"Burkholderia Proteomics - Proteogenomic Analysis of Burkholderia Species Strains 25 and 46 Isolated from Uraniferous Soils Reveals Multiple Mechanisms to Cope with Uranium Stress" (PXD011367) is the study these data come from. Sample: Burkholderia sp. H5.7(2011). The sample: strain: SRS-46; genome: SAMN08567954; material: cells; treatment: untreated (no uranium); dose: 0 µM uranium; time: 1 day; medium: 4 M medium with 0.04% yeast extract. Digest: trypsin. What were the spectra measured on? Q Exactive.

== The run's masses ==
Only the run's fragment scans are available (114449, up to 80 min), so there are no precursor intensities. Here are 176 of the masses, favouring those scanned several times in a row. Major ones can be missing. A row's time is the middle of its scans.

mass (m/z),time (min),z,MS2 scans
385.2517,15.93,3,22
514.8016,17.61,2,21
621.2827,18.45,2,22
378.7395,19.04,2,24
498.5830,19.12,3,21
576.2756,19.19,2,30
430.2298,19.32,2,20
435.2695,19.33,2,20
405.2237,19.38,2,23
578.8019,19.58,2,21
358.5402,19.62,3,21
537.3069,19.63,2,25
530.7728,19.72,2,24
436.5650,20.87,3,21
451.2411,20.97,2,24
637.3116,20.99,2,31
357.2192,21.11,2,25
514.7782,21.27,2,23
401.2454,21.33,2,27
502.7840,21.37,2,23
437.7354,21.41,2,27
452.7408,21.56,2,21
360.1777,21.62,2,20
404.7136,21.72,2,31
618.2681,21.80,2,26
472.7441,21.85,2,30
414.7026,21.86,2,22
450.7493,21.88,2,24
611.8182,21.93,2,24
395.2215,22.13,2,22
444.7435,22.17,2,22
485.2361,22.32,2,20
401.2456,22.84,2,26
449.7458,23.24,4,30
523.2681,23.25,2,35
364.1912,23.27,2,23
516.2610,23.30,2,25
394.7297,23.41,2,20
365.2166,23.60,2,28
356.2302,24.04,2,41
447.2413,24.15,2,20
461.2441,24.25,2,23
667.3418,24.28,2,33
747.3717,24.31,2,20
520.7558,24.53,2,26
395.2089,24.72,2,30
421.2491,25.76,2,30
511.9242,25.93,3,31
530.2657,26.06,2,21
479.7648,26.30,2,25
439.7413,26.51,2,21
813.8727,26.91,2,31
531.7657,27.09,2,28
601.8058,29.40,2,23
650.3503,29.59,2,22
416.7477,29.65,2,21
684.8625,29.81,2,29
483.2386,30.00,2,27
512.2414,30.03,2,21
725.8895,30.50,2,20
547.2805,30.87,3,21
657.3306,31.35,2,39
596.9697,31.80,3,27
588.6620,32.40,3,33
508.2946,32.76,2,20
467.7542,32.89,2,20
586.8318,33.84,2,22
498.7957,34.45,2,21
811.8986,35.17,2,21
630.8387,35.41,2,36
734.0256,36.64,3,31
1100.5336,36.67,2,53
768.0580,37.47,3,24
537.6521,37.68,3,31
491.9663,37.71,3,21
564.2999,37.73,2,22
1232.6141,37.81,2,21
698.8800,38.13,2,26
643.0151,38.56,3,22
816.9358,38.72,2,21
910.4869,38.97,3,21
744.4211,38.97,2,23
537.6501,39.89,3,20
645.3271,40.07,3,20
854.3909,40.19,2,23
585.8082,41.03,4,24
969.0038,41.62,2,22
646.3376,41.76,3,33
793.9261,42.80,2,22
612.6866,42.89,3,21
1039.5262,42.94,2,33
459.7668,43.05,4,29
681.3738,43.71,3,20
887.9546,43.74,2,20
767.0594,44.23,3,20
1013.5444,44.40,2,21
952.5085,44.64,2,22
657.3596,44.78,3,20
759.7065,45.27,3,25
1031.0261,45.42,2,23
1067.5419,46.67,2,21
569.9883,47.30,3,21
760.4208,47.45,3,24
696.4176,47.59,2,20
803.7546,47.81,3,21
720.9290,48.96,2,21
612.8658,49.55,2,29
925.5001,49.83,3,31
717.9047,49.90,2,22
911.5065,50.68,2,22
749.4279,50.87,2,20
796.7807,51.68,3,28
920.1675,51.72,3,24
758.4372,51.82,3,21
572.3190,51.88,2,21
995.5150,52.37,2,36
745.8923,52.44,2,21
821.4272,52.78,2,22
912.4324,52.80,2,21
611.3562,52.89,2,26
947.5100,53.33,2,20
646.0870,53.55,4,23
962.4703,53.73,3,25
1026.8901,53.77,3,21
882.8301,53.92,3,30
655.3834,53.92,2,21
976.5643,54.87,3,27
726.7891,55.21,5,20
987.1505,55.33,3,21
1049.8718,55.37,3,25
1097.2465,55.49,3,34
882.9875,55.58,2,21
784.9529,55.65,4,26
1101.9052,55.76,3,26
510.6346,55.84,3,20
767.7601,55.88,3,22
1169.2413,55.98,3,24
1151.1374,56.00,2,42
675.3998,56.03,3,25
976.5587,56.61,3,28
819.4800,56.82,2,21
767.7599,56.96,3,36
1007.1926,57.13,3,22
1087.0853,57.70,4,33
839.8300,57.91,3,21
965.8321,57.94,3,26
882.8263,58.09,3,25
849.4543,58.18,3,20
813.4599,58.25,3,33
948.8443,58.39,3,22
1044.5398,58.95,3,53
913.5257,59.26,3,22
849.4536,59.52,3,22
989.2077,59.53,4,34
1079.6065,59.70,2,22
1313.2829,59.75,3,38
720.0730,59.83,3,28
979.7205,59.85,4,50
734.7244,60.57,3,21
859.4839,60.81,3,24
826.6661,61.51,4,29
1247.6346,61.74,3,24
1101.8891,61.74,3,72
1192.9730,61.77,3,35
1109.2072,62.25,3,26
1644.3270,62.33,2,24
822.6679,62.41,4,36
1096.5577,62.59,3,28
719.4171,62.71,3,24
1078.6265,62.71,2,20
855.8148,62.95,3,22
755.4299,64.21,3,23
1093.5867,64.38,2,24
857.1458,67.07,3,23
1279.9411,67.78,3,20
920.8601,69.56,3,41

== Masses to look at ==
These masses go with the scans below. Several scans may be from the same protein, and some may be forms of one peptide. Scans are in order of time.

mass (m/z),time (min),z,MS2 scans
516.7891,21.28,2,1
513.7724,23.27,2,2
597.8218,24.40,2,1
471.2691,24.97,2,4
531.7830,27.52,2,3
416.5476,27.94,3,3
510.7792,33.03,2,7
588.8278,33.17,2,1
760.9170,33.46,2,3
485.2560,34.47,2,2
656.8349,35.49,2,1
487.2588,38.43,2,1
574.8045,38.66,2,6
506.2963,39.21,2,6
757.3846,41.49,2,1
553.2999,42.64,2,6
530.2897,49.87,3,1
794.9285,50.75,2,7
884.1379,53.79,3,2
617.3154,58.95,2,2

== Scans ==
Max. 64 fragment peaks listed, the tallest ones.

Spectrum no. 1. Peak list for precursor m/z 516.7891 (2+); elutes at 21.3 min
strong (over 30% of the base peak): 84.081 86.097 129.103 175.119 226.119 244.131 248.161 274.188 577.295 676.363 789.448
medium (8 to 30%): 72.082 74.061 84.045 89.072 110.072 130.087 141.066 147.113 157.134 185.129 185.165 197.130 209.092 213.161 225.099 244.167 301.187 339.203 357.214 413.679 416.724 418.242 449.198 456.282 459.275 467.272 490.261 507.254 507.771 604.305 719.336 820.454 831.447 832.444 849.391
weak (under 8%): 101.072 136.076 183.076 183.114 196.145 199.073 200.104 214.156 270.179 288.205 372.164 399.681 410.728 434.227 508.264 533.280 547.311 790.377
Peak assignments: immonium V at 72.082; immonium E-H2O at 84.045; immonium K-NH3 at 84.081; immonium L/I at 86.097; y1 at 175.119; internal-LV-CO at 185.165; internal-LV at 213.161; b2-H2O at 226.119; b2 at 244.131; y2 at 274.188; b3-H2O at 339.203; b3 at 357.214; b4 at 456.282; y8++ at 459.275; y4 at 490.261; y5 at 577.295; y6 at 676.363; y7 at 789.448
Best match: DKLVSSEVR
Chance of being right: 99%
Lower-ranked matches: none
Source protein: DNA gyrase subunit B (gyrB, A0A2S8J4U2, Burkholderia cepacia)

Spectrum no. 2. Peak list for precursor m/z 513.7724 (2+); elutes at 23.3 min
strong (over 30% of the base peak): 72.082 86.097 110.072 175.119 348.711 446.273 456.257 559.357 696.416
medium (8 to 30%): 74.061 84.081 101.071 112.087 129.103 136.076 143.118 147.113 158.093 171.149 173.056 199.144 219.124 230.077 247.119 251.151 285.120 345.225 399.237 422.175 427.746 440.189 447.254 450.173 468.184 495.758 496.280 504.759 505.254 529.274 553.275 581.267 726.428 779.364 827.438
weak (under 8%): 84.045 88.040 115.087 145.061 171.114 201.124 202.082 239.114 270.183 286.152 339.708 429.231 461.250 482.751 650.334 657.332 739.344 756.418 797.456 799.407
Peak assignments: immonium T at 74.061; immonium L/I at 86.097; a1 at 88.040; immonium H at 110.072; immonium R-NH3 at 112.087; internal-GL-CO at 143.118; a2 at 145.061; y1-NH3 at 158.093; internal-GL at 171.114; b2 at 173.056; y1 at 175.119; a3 at 202.082; b3 at 230.077; internal-TH at 239.114; internal-HL at 251.151; y6-H2O++ at 339.708; y3 at 345.225; y6++ at 348.711; y7++ at 399.237; y8++ at 427.746; a5 at 440.189; y4 at 446.273; y9-H2O++ at 447.254; b5-H2O at 450.173; y9++ at 456.257; b5 at 468.184; p-NH3++ at 505.254; a6 at 553.275; y5 at 559.357; b6 at 581.267; y6 at 696.416; b8 at 739.344; y7 at 797.456
Best match: DGGTHLTGLR
Chance of being right: 99%
Lower-ranked matches: none
Source protein: DNA gyrase subunit B (gyrB, A0A2S8J4U2, Burkholderia cepacia)

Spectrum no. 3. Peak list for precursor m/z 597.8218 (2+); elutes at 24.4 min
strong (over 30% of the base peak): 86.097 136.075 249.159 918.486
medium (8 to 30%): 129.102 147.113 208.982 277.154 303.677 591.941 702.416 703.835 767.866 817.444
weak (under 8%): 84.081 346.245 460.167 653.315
Peak assignments: immonium K-NH3 at 84.081; immonium L/I at 86.097; y1-H2O at 129.102; immonium Y at 136.075; y1 at 147.113; a2 at 249.159; b2 at 277.154; y3 at 346.245; internal-TDNE at 460.167; y6 at 702.416; y7 at 817.444; y8 at 918.486
Best match: YITDNEIAKK
Chance of being right: 90%
Lower-ranked matches: YITDNELAKK (confidence 5%)
Leucine and isoleucine cannot be told apart here.
Source protein: DNA gyrase subunit B (gyrB, A0A2S8J4U2, Burkholderia cepacia)

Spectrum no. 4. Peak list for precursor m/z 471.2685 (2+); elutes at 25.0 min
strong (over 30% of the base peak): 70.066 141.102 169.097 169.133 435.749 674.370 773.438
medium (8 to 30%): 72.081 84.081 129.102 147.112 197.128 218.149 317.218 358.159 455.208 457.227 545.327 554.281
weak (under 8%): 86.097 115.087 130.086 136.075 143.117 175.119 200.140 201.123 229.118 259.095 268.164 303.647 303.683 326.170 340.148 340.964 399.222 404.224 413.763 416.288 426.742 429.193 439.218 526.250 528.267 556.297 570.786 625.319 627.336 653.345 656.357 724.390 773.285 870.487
Peak assignments: immonium P at 70.066; immonium V at 72.081; immonium K-NH3 at 84.081; y1-H2O at 129.102; y1-NH3 at 130.086; a2 at 141.102; y1 at 147.112; b2 at 169.097; internal-PV-CO at 169.133; internal-PV at 197.128; y2-H2O at 200.140; y2-NH3 at 201.123; y2 at 218.149; internal-VE at 229.118; b3 at 268.164; y3 at 317.218; internal-PVE at 326.170; internal-VEE-H2O at 340.148; internal-VEE at 358.159; internal-EVVA at 399.222; y4 at 416.288; y8-H2O++ at 426.742; y8++ at 435.749; internal-VEEV at 457.227; b5 at 526.250; y5 at 545.327; internal-PVEEV at 554.281; b6 at 625.319; internal-PVEEVV at 653.345; y6-H2O at 656.357; y6 at 674.370; b7 at 724.390; y7 at 773.438; y8 at 870.487
Best match: APVEEVVAK
Chance of being right: 99%
Lower-ranked matches: none
Source protein: DNA gyrase subunit B (gyrB, A0A2S8J4U2, Burkholderia cepacia)

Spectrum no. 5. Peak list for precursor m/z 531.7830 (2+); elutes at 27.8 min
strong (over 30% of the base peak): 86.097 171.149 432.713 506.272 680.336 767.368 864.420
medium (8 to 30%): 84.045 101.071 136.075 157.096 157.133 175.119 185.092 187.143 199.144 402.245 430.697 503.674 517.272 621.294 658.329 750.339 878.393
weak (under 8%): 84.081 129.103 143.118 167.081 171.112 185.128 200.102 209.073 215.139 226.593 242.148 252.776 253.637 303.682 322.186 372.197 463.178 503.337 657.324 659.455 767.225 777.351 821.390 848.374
Peak assignments: immonium Q-NH3 at 84.045; immonium Q at 101.071; immonium Y at 136.075; internal-PS-CO at 157.096; internal-PS-H2O at 167.081; a2 at 171.149; y1 at 175.119; internal-PS at 185.092; b2 at 199.144; y3 at 402.245; y7++ at 432.713; y4 at 517.272; y5 at 680.336; y6-NH3 at 750.339; y6 at 767.368; y7 at 864.420
Best match: VVPSYDQVR
Chance of being right: 99%
Lower-ranked matches: none
Source protein: a variant or close relative of DNA gyrase subunit B (gyrB, A0A2S8J4U2, Burkholderia cepacia)

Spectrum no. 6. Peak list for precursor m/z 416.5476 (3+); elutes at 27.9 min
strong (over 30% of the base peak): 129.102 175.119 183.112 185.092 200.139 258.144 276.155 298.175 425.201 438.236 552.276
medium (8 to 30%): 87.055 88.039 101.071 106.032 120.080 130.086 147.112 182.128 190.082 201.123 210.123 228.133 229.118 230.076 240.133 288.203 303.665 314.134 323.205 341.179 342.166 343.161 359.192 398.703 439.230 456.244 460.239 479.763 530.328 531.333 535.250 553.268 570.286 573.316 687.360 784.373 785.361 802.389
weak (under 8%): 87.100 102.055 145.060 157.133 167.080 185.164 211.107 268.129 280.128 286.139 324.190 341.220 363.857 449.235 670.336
Peak assignments: -
Best match: unidentified

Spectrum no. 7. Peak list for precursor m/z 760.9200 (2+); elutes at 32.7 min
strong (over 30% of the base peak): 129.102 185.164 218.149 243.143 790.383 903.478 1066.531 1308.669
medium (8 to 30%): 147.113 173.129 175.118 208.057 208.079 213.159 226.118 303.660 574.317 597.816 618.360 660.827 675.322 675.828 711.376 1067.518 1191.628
Peak assignments: y1-H2O at 129.102; y1 at 147.113; a2 at 185.164; b2 at 213.159; y2 at 218.149; internal-NK at 243.143; y5 at 574.317; y10++ at 597.816; b5 at 618.360; y12++ at 711.376; y7 at 790.383; y8 at 903.478; y9 at 1066.531; y11 at 1308.669
Best match: VINKYITDNEIAK
Chance of being right: 99%
Lower-ranked matches: none
Source protein: DNA gyrase subunit B (gyrB, A0A2S8J4U2, Burkholderia cepacia)

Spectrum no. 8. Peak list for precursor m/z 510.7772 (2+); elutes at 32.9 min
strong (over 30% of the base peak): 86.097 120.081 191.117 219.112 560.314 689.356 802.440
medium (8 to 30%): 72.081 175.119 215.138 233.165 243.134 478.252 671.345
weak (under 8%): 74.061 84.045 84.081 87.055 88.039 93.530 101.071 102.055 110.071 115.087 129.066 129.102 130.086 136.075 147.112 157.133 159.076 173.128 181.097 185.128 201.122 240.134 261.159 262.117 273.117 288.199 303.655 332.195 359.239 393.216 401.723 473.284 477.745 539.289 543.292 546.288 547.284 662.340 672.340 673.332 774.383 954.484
Peak assignments: immonium E-H2O at 84.045; immonium L/I at 86.097; immonium N at 87.055; immonium E at 102.055; immonium F at 120.081; internal-AL-CO at 157.133; y1 at 175.119; internal-AL at 185.128; a2 at 191.117; internal-IE-CO at 215.138; b2 at 219.112; internal-FI-CO at 233.165; internal-IE at 243.134; internal-FI at 261.159; internal-SNA at 273.117; y2 at 288.199; b3 at 332.195; y3 at 359.239; y7++ at 401.723; y4 at 473.284; y5-NH3 at 543.292; y5 at 560.314; y6-H2O at 671.345; y6 at 689.356; y7 at 802.440
Best match: AFIESNALR
Chance of being right: 99%
Lower-ranked matches: none
Source protein: DNA gyrase subunit B (gyrB, A0A2S8J4U2, Burkholderia cepacia)

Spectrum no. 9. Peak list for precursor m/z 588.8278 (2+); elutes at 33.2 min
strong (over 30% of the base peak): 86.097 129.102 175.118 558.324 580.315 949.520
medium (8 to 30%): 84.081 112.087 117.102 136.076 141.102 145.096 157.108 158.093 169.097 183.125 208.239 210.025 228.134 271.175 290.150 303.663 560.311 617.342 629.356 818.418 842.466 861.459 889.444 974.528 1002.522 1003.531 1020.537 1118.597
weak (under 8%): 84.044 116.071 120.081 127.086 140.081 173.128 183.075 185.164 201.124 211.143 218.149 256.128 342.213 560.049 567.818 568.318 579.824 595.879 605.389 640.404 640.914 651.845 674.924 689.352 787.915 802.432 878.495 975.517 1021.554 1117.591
Compared with scan 8, the neutral mass is about 156.10 Da heavier. Shared peaks include that scan's y1, y5, y6 and y7.
Peak assignments: immonium E-H2O at 84.044; immonium L/I at 86.097; immonium R-NH3 at 112.087; immonium F at 120.081; y1-H2O at 157.108; y1-NH3 at 158.093; y1 at 175.118; y2-NH3 at 271.175; y3-NH3 at 342.213; y5 at 560.311; p-H2O++ at 579.824; p-NH3++ at 580.315; b5 at 617.342; y6 at 689.352; y7 at 802.432; b7 at 818.418; b8 at 889.444; y8 at 949.520; a9 at 974.528; b9 at 1002.522; y9-NH3 at 1003.531; y9 at 1020.537
Best match: RAFIESNALR
Chance of being right: 99%
Lower-ranked matches: none
Source protein: DNA gyrase subunit B (gyrB, A0A2S8J4U2, Burkholderia cepacia)

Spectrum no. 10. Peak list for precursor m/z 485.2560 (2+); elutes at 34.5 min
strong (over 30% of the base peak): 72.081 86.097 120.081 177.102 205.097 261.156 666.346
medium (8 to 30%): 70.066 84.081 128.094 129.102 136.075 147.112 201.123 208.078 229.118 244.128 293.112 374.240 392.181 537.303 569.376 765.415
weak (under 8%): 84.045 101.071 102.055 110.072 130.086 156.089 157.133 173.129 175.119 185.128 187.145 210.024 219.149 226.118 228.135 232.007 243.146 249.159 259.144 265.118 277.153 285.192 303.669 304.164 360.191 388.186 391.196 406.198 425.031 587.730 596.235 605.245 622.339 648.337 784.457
Peak assignments: immonium V at 72.081; immonium E-H2O at 84.045; immonium K-NH3 at 84.081; immonium L/I at 86.097; immonium E at 102.055; immonium F at 120.081; y1-H2O at 129.102; y1-NH3 at 130.086; immonium Y at 136.075; y1 at 147.112; a2 at 177.102; internal-VE-CO at 201.123; b2 at 205.097; internal-IN at 228.135; internal-VE at 229.118; y2-H2O at 243.146; y2-NH3 at 244.128; internal-YI-CO at 249.159; y2 at 261.156; internal-EY-CO at 265.118; internal-YI at 277.153; internal-EY at 293.112; b3 at 304.164; y3 at 374.240; internal-EYI-H2O at 388.186; internal-YIN at 391.196; internal-VEY at 392.181; internal-EYI at 406.198; y4 at 537.303; y5-H2O at 648.337; y5 at 666.346; y6 at 765.415
Best match: GFVEYINK
Chance of being right: 99%
Lower-ranked matches: none
Source protein: DNA gyrase subunit B (gyrB, A0A2S8J4U2, Burkholderia cepacia)

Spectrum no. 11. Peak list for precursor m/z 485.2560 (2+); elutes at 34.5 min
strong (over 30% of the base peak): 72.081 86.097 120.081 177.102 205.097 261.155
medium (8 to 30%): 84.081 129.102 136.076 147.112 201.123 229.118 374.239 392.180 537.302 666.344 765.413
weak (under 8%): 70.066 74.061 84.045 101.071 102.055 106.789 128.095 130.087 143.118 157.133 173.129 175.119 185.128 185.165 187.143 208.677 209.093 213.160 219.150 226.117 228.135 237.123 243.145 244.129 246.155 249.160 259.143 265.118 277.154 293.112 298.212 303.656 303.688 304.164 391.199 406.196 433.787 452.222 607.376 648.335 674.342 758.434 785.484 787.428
The same precursor as scan 10 and at about the same time. Shared peaks include that scan's b2, b3, y1, y2, y3, y4, y5 and y6.
Peak assignments: immonium V at 72.081; immonium E-H2O at 84.045; immonium K-NH3 at 84.081; immonium L/I at 86.097; immonium E at 102.055; immonium F at 120.081; y1-H2O at 129.102; y1-NH3 at 130.087; immonium Y at 136.076; y1 at 147.112; a2 at 177.102; internal-VE-CO at 201.123; b2 at 205.097; internal-IN at 228.135; internal-VE at 229.118; y2-H2O at 243.145; y2-NH3 at 244.129; internal-YI-CO at 249.160; y2 at 261.155; internal-EY-CO at 265.118; internal-YI at 277.154; internal-EY at 293.112; b3 at 304.164; y3 at 374.239; internal-YIN at 391.199; internal-VEY at 392.180; internal-EYI at 406.196; y4 at 537.302; y5-H2O at 648.335; y5 at 666.344; y6 at 765.413
Best match: GFVEYINK
Chance of being right: 99%
Lower-ranked matches: none
Source protein: DNA gyrase subunit B (gyrB, A0A2S8J4U2, Burkholderia cepacia)

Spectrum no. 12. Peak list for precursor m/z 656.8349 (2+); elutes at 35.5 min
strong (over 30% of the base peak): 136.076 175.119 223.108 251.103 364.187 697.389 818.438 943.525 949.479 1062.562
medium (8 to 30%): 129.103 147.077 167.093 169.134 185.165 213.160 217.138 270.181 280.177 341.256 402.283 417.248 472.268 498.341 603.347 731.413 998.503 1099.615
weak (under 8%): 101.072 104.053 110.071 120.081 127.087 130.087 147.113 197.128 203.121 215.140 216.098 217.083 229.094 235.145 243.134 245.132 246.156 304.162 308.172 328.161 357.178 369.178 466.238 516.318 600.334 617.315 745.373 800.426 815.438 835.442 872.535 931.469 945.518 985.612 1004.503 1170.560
Peak assignments: immonium Q at 101.072; immonium M at 104.053; immonium Y at 136.076; y1 at 175.119; internal-VI-CO at 185.165; internal-VI at 213.160; internal-IE-CO at 215.140; internal-SQ at 216.098; internal-LM-CO at 217.138; a2 at 223.108; internal-IE at 243.134; internal-LM at 245.132; b2 at 251.103; y2 at 304.162; b3 at 364.187; y3 at 417.248; y8-H2O++ at 466.238; y4 at 516.318; y5 at 603.347; y6 at 731.413; y7-H2O at 800.426; y7 at 818.438; y8-H2O at 931.469; y8 at 949.479; y9 at 1062.562
Best match: SYLMSQSVIER
Chance of being right: 99%
Lower-ranked matches: none
Source protein: a variant or close relative of DNA gyrase subunit B (gyrB, A0A2S8J4U2, Burkholderia cepacia)

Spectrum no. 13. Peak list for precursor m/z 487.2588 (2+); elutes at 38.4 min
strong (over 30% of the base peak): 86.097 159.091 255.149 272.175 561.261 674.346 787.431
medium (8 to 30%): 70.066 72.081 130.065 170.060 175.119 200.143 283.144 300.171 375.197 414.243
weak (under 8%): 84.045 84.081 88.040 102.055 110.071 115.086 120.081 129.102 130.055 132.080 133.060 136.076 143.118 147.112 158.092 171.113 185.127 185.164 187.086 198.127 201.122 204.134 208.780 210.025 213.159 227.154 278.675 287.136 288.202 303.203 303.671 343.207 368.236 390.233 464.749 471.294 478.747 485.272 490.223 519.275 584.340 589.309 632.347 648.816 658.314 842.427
Peak assignments: immonium E-H2O at 84.045; immonium L/I at 86.097; immonium D at 88.040; immonium E at 102.055; y1-NH3 at 158.092; immonium W at 159.091; y1 at 175.119; internal-LA at 185.127; a2 at 272.175; y2-NH3 at 287.136; b2 at 300.171; y3 at 375.197; p-NH3++ at 478.747; y4 at 490.223; y5 at 561.261; y6 at 674.346; y7 at 787.431
Best match: WLLADAER
Chance of being right: 99%
Lower-ranked matches: none
Source protein: DNA gyrase subunit B (gyrB, A0A2S8J4U2, Burkholderia cepacia)

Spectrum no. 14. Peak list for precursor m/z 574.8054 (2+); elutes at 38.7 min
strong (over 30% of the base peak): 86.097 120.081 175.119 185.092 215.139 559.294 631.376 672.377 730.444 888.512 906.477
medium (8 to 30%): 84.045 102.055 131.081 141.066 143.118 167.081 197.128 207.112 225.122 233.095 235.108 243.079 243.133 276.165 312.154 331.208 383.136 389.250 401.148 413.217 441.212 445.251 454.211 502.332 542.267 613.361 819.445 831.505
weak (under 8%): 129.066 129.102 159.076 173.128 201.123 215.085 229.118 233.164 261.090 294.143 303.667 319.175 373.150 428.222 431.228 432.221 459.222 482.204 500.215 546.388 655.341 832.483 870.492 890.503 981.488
Peak assignments: immonium E-H2O at 84.045; immonium L/I at 86.097; a1 at 102.055; immonium F at 120.081; internal-LS-CO at 173.128; y1 at 175.119; internal-LS at 201.123; internal-SF-CO at 207.112; a2 at 215.139; b2-H2O at 225.122; internal-SF at 235.108; b2 at 243.133; b3-H2O at 312.154; y3 at 331.208; y4-NH3 at 428.222; y4 at 445.251; b4-H2O at 459.222; y5-NH3 at 542.267; y5 at 559.294; y6 at 672.377; y7 at 819.445; y8 at 906.477
Best match: ELSFLNNGVR
Chance of being right: 99%
Lower-ranked matches: none
Source protein: DNA gyrase subunit B (gyrB, A0A2S8J4U2, Burkholderia cepacia)
Likely interfering peptide: EMGTVELLTR/2 at m/z 574.80, with b2 at 261.090; y2 at 276.165; y3 at 389.250; y4 at 502.332; y5 at 631.376; y6 at 730.444; y8 at 888.512

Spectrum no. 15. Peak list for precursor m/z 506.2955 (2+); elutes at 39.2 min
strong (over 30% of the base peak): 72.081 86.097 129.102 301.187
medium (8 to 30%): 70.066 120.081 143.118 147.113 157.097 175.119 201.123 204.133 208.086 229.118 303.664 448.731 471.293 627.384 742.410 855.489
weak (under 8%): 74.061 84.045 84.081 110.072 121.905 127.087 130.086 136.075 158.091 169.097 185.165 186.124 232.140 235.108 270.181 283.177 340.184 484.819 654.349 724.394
Peak assignments: immonium P at 70.066; immonium V at 72.081; immonium K-NH3 at 84.081; immonium L/I at 86.097; a2 at 129.102; y1-NH3 at 130.086; y1 at 147.113; b2 at 157.097; y2-H2O at 186.124; internal-LD-CO at 201.123; y2 at 204.133; internal-LD at 229.118; b3 at 270.181; y3-H2O at 283.177; y3 at 301.187; y5 at 471.293; y7 at 627.384; y8-H2O at 724.394; y8 at 742.410; y9 at 855.489
Best match: GVLDGVGLPGK
Chance of being right: 99%
Lower-ranked matches: none
Source protein: DNA gyrase subunit B (gyrB, A0A2S8J4U2, Burkholderia cepacia)

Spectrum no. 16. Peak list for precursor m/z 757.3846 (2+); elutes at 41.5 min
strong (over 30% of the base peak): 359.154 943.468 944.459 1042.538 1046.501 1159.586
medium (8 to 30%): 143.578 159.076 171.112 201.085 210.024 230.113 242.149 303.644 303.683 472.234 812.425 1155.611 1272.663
Peak assignments: b2 at 159.076; internal-AE at 201.085; b3 at 230.113; b4 at 359.154; b5 at 472.234; y8 at 812.425; y9 at 943.468; y10 at 1042.538; y11 at 1155.611
Best match: SAAEIVMTELHAGGK
Chance of being right: 90%
Lower-ranked matches: none
Source protein: DNA gyrase subunit B (gyrB, A0A2S8J4U2, Burkholderia cepacia)

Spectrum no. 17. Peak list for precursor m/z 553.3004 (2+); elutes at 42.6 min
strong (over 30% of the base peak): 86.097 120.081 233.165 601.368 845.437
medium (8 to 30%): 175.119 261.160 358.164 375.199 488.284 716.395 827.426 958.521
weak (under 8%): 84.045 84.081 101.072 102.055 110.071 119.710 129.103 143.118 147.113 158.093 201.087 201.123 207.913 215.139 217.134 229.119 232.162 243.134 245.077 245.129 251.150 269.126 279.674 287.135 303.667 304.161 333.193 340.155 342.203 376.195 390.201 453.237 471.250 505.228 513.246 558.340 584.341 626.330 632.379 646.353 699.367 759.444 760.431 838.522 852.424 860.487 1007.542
Peak assignments: immonium E-H2O at 84.045; immonium K-NH3 at 84.081; immonium L/I at 86.097; immonium E at 102.055; immonium F at 120.081; y1-H2O at 129.103; y1 at 147.113; internal-AE at 201.087; internal-LD-CO at 201.123; internal-LD at 229.119; a2 at 233.165; b2 at 261.160; y3 at 390.201; y9-NH3++ at 471.250; b7 at 716.395; b8-H2O at 827.426; b8 at 845.437; y9 at 958.521
Best match: FIGVLDAENK
Chance of being right: 85%
Lower-ranked matches: something unlisted (confidence 15%)
Source protein: DUF5343 domain-containing protein (WK53_28575, A0AAW3NEN4, Burkholderia ubonensis)

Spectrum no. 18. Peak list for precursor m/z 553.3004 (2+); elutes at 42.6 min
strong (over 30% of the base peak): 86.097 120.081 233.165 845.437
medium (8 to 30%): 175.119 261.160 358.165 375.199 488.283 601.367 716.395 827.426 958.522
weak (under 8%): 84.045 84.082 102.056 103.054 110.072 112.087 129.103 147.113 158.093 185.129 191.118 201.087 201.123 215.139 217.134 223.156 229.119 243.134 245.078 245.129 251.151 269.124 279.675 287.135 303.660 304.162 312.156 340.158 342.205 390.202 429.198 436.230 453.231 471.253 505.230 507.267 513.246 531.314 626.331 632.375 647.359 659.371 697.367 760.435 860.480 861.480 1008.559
The same precursor as scan 17 and at about the same time. Recurring here: scan 17's b2, b7, b8, y1, y3 and y9.
Peak assignments: immonium E-H2O at 84.045; immonium K-NH3 at 84.082; immonium L/I at 86.097; immonium E at 102.056; immonium F at 120.081; y1-H2O at 129.103; y1 at 147.113; internal-AE at 201.087; internal-LD-CO at 201.123; internal-LD at 229.119; a2 at 233.165; b2 at 261.160; y3 at 390.202; internal-LDAE at 429.198; y9-NH3++ at 471.253; b7 at 716.395; b8-H2O at 827.426; b8 at 845.437; y9 at 958.522
Best match: FIGVLDAENK
Chance of being right: 80%
Lower-ranked matches: something unlisted (confidence 20%)
Source protein: DUF5343 domain-containing protein (WK53_28575, A0AAW3NEN4, Burkholderia ubonensis), if the peptide is right

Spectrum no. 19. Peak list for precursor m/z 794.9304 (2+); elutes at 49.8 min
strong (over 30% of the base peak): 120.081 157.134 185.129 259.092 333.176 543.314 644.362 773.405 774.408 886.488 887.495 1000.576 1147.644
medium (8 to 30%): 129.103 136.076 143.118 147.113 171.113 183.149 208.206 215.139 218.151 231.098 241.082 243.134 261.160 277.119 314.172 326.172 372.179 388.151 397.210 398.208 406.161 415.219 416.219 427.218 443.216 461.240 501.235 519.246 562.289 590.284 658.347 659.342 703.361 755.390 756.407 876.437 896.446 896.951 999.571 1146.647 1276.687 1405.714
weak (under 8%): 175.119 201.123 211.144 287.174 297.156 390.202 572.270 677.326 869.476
Peak assignments: immonium F at 120.081; y1-H2O at 129.103; y1 at 147.113; a2 at 157.134; internal-PI-CO at 183.149; b2 at 185.129; y2-NH3 at 201.123; internal-PI at 211.144; internal-LE-CO at 215.139; y2 at 218.151; internal-ET at 231.098; internal-EE-H2O at 241.082; internal-LE at 243.134; internal-EE at 259.092; internal-FL at 261.160; internal-EF at 277.119; b3 at 314.172; internal-PID at 326.172; y3 at 333.176; internal-LEE at 372.179; internal-EEF-H2O at 388.151; internal-EFL at 390.202; internal-PIDA at 397.210; internal-EEF at 406.161; a4 at 415.219; internal-TPID at 427.218; b4 at 443.216; internal-LEEF at 519.246; y5 at 543.314; a5 at 562.289; b5-H2O at 572.270; b5 at 590.284; y6 at 644.362; b6 at 703.361; y7-H2O at 755.390; y7 at 773.405; y8 at 886.488; y9 at 999.571; y10 at 1146.647
Best match: ALEEFLLETPIDAK
Chance of being right: 50%
Lower-ranked matches: ALEEFLLETPLDAK (confidence 50%)
Leucine and isoleucine cannot be told apart here.
Source protein: DNA gyrase subunit B (gyrB, A0A2S8J4U2, Burkholderia cepacia)

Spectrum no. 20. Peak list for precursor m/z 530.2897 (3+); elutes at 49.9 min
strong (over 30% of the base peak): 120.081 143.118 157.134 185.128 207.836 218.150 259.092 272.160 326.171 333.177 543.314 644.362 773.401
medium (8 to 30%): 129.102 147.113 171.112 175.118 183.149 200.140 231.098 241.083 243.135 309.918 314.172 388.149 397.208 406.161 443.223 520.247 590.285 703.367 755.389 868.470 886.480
Peak assignments: immonium F at 120.081; y1-H2O at 129.102; y1 at 147.113; a2 at 157.134; b2 at 185.128; y2-H2O at 200.140; y2 at 218.150; internal-ET at 231.098; internal-EE-H2O at 241.083; internal-LE at 243.135; internal-EE at 259.092; y5++ at 272.160; b3 at 314.172; internal-PID at 326.171; y3 at 333.177; internal-EEF-H2O at 388.149; internal-PIDA at 397.208; internal-EEF at 406.161; y5 at 543.314; b5 at 590.285; y6 at 644.362; b6 at 703.367; y7-H2O at 755.389; y7 at 773.401; y8-H2O at 868.470; y8 at 886.480
Best match: ALEEFLLETPIDAK
Chance of being right: 50%
Lower-ranked matches: ALEEFLLETPLDAK (confidence 50%)
Leucine and isoleucine cannot be told apart here.
Source protein: DNA gyrase subunit B (gyrB, A0A2S8J4U2, Burkholderia cepacia)

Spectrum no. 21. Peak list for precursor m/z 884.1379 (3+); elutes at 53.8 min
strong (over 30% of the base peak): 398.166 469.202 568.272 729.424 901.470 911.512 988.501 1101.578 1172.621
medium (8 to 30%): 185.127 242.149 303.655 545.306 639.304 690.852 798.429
Peak assignments: b2 at 185.127; internal-LQ at 242.149; internal-PGEN at 398.166; internal-PGENA at 469.202; y5 at 545.306; y7 at 729.424; y9 at 901.470; b9 at 911.512; y10 at 988.501; y11 at 1101.578
Best match: LALQGSELVPGENAAVISGDALGELAR
Chance of being right: 90%
Lower-ranked matches: none
Source protein: DNA gyrase subunit B (gyrB, A0A2S8J4U2, Burkholderia cepacia)

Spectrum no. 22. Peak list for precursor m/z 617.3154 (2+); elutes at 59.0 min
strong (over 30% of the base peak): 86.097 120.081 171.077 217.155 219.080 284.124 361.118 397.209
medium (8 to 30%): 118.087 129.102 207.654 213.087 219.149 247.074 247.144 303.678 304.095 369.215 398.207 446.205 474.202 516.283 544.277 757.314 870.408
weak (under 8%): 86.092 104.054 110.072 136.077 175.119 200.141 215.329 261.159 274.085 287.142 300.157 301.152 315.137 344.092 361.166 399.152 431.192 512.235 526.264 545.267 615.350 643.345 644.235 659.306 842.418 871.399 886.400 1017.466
Peak assignments: -
Best match: unidentified

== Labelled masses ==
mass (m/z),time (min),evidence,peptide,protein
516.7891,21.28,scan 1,DKLVSSEVR,gyrB
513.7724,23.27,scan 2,DGGTHLTGLR,gyrB
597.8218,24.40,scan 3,YITDNEIAKK,gyrB
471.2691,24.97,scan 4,APVEEVVAK,gyrB
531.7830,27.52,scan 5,VVPSYDQVR,a variant or close relative of gyrB
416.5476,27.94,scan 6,unassigned,-
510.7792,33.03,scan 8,AFIESNALR,gyrB
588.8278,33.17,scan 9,RAFIESNALR,gyrB
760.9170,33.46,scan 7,VINKYITDNEIAK,gyrB
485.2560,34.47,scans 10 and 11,GFVEYINK,gyrB
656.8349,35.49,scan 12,SYLMSQSVIER,a variant or close relative of gyrB
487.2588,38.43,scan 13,WLLADAER,gyrB
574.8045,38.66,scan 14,ELSFLNNGVR,gyrB
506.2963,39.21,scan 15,GVLDGVGLPGK,gyrB
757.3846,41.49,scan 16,SAAEIVMTELHAGGK,gyrB
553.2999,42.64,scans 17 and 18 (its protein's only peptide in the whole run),FIGVLDAENK,DUF5343 domain-containing protein (A0AAW3NEN4) (rests on one peptide)
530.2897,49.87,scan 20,ALEEFLLETPIDAK (I or L uncertain),gyrB
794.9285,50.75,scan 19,ALEEFLLETPIDAK (I or L uncertain),gyrB
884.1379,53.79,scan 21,LALQGSELVPGENAAVISGDALGELAR,gyrB
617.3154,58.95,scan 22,unassigned,-

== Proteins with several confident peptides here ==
- Scans 1, 2, 3, 4, 5, 7, 8, 9, 10, 11, 12, 13, 14, 15, 16, 19, 20 and 21: 16 peptides of DNA gyrase subunit B (gyrB, A0A2S8J4U2, Burkholderia cepacia) or of its close relatives.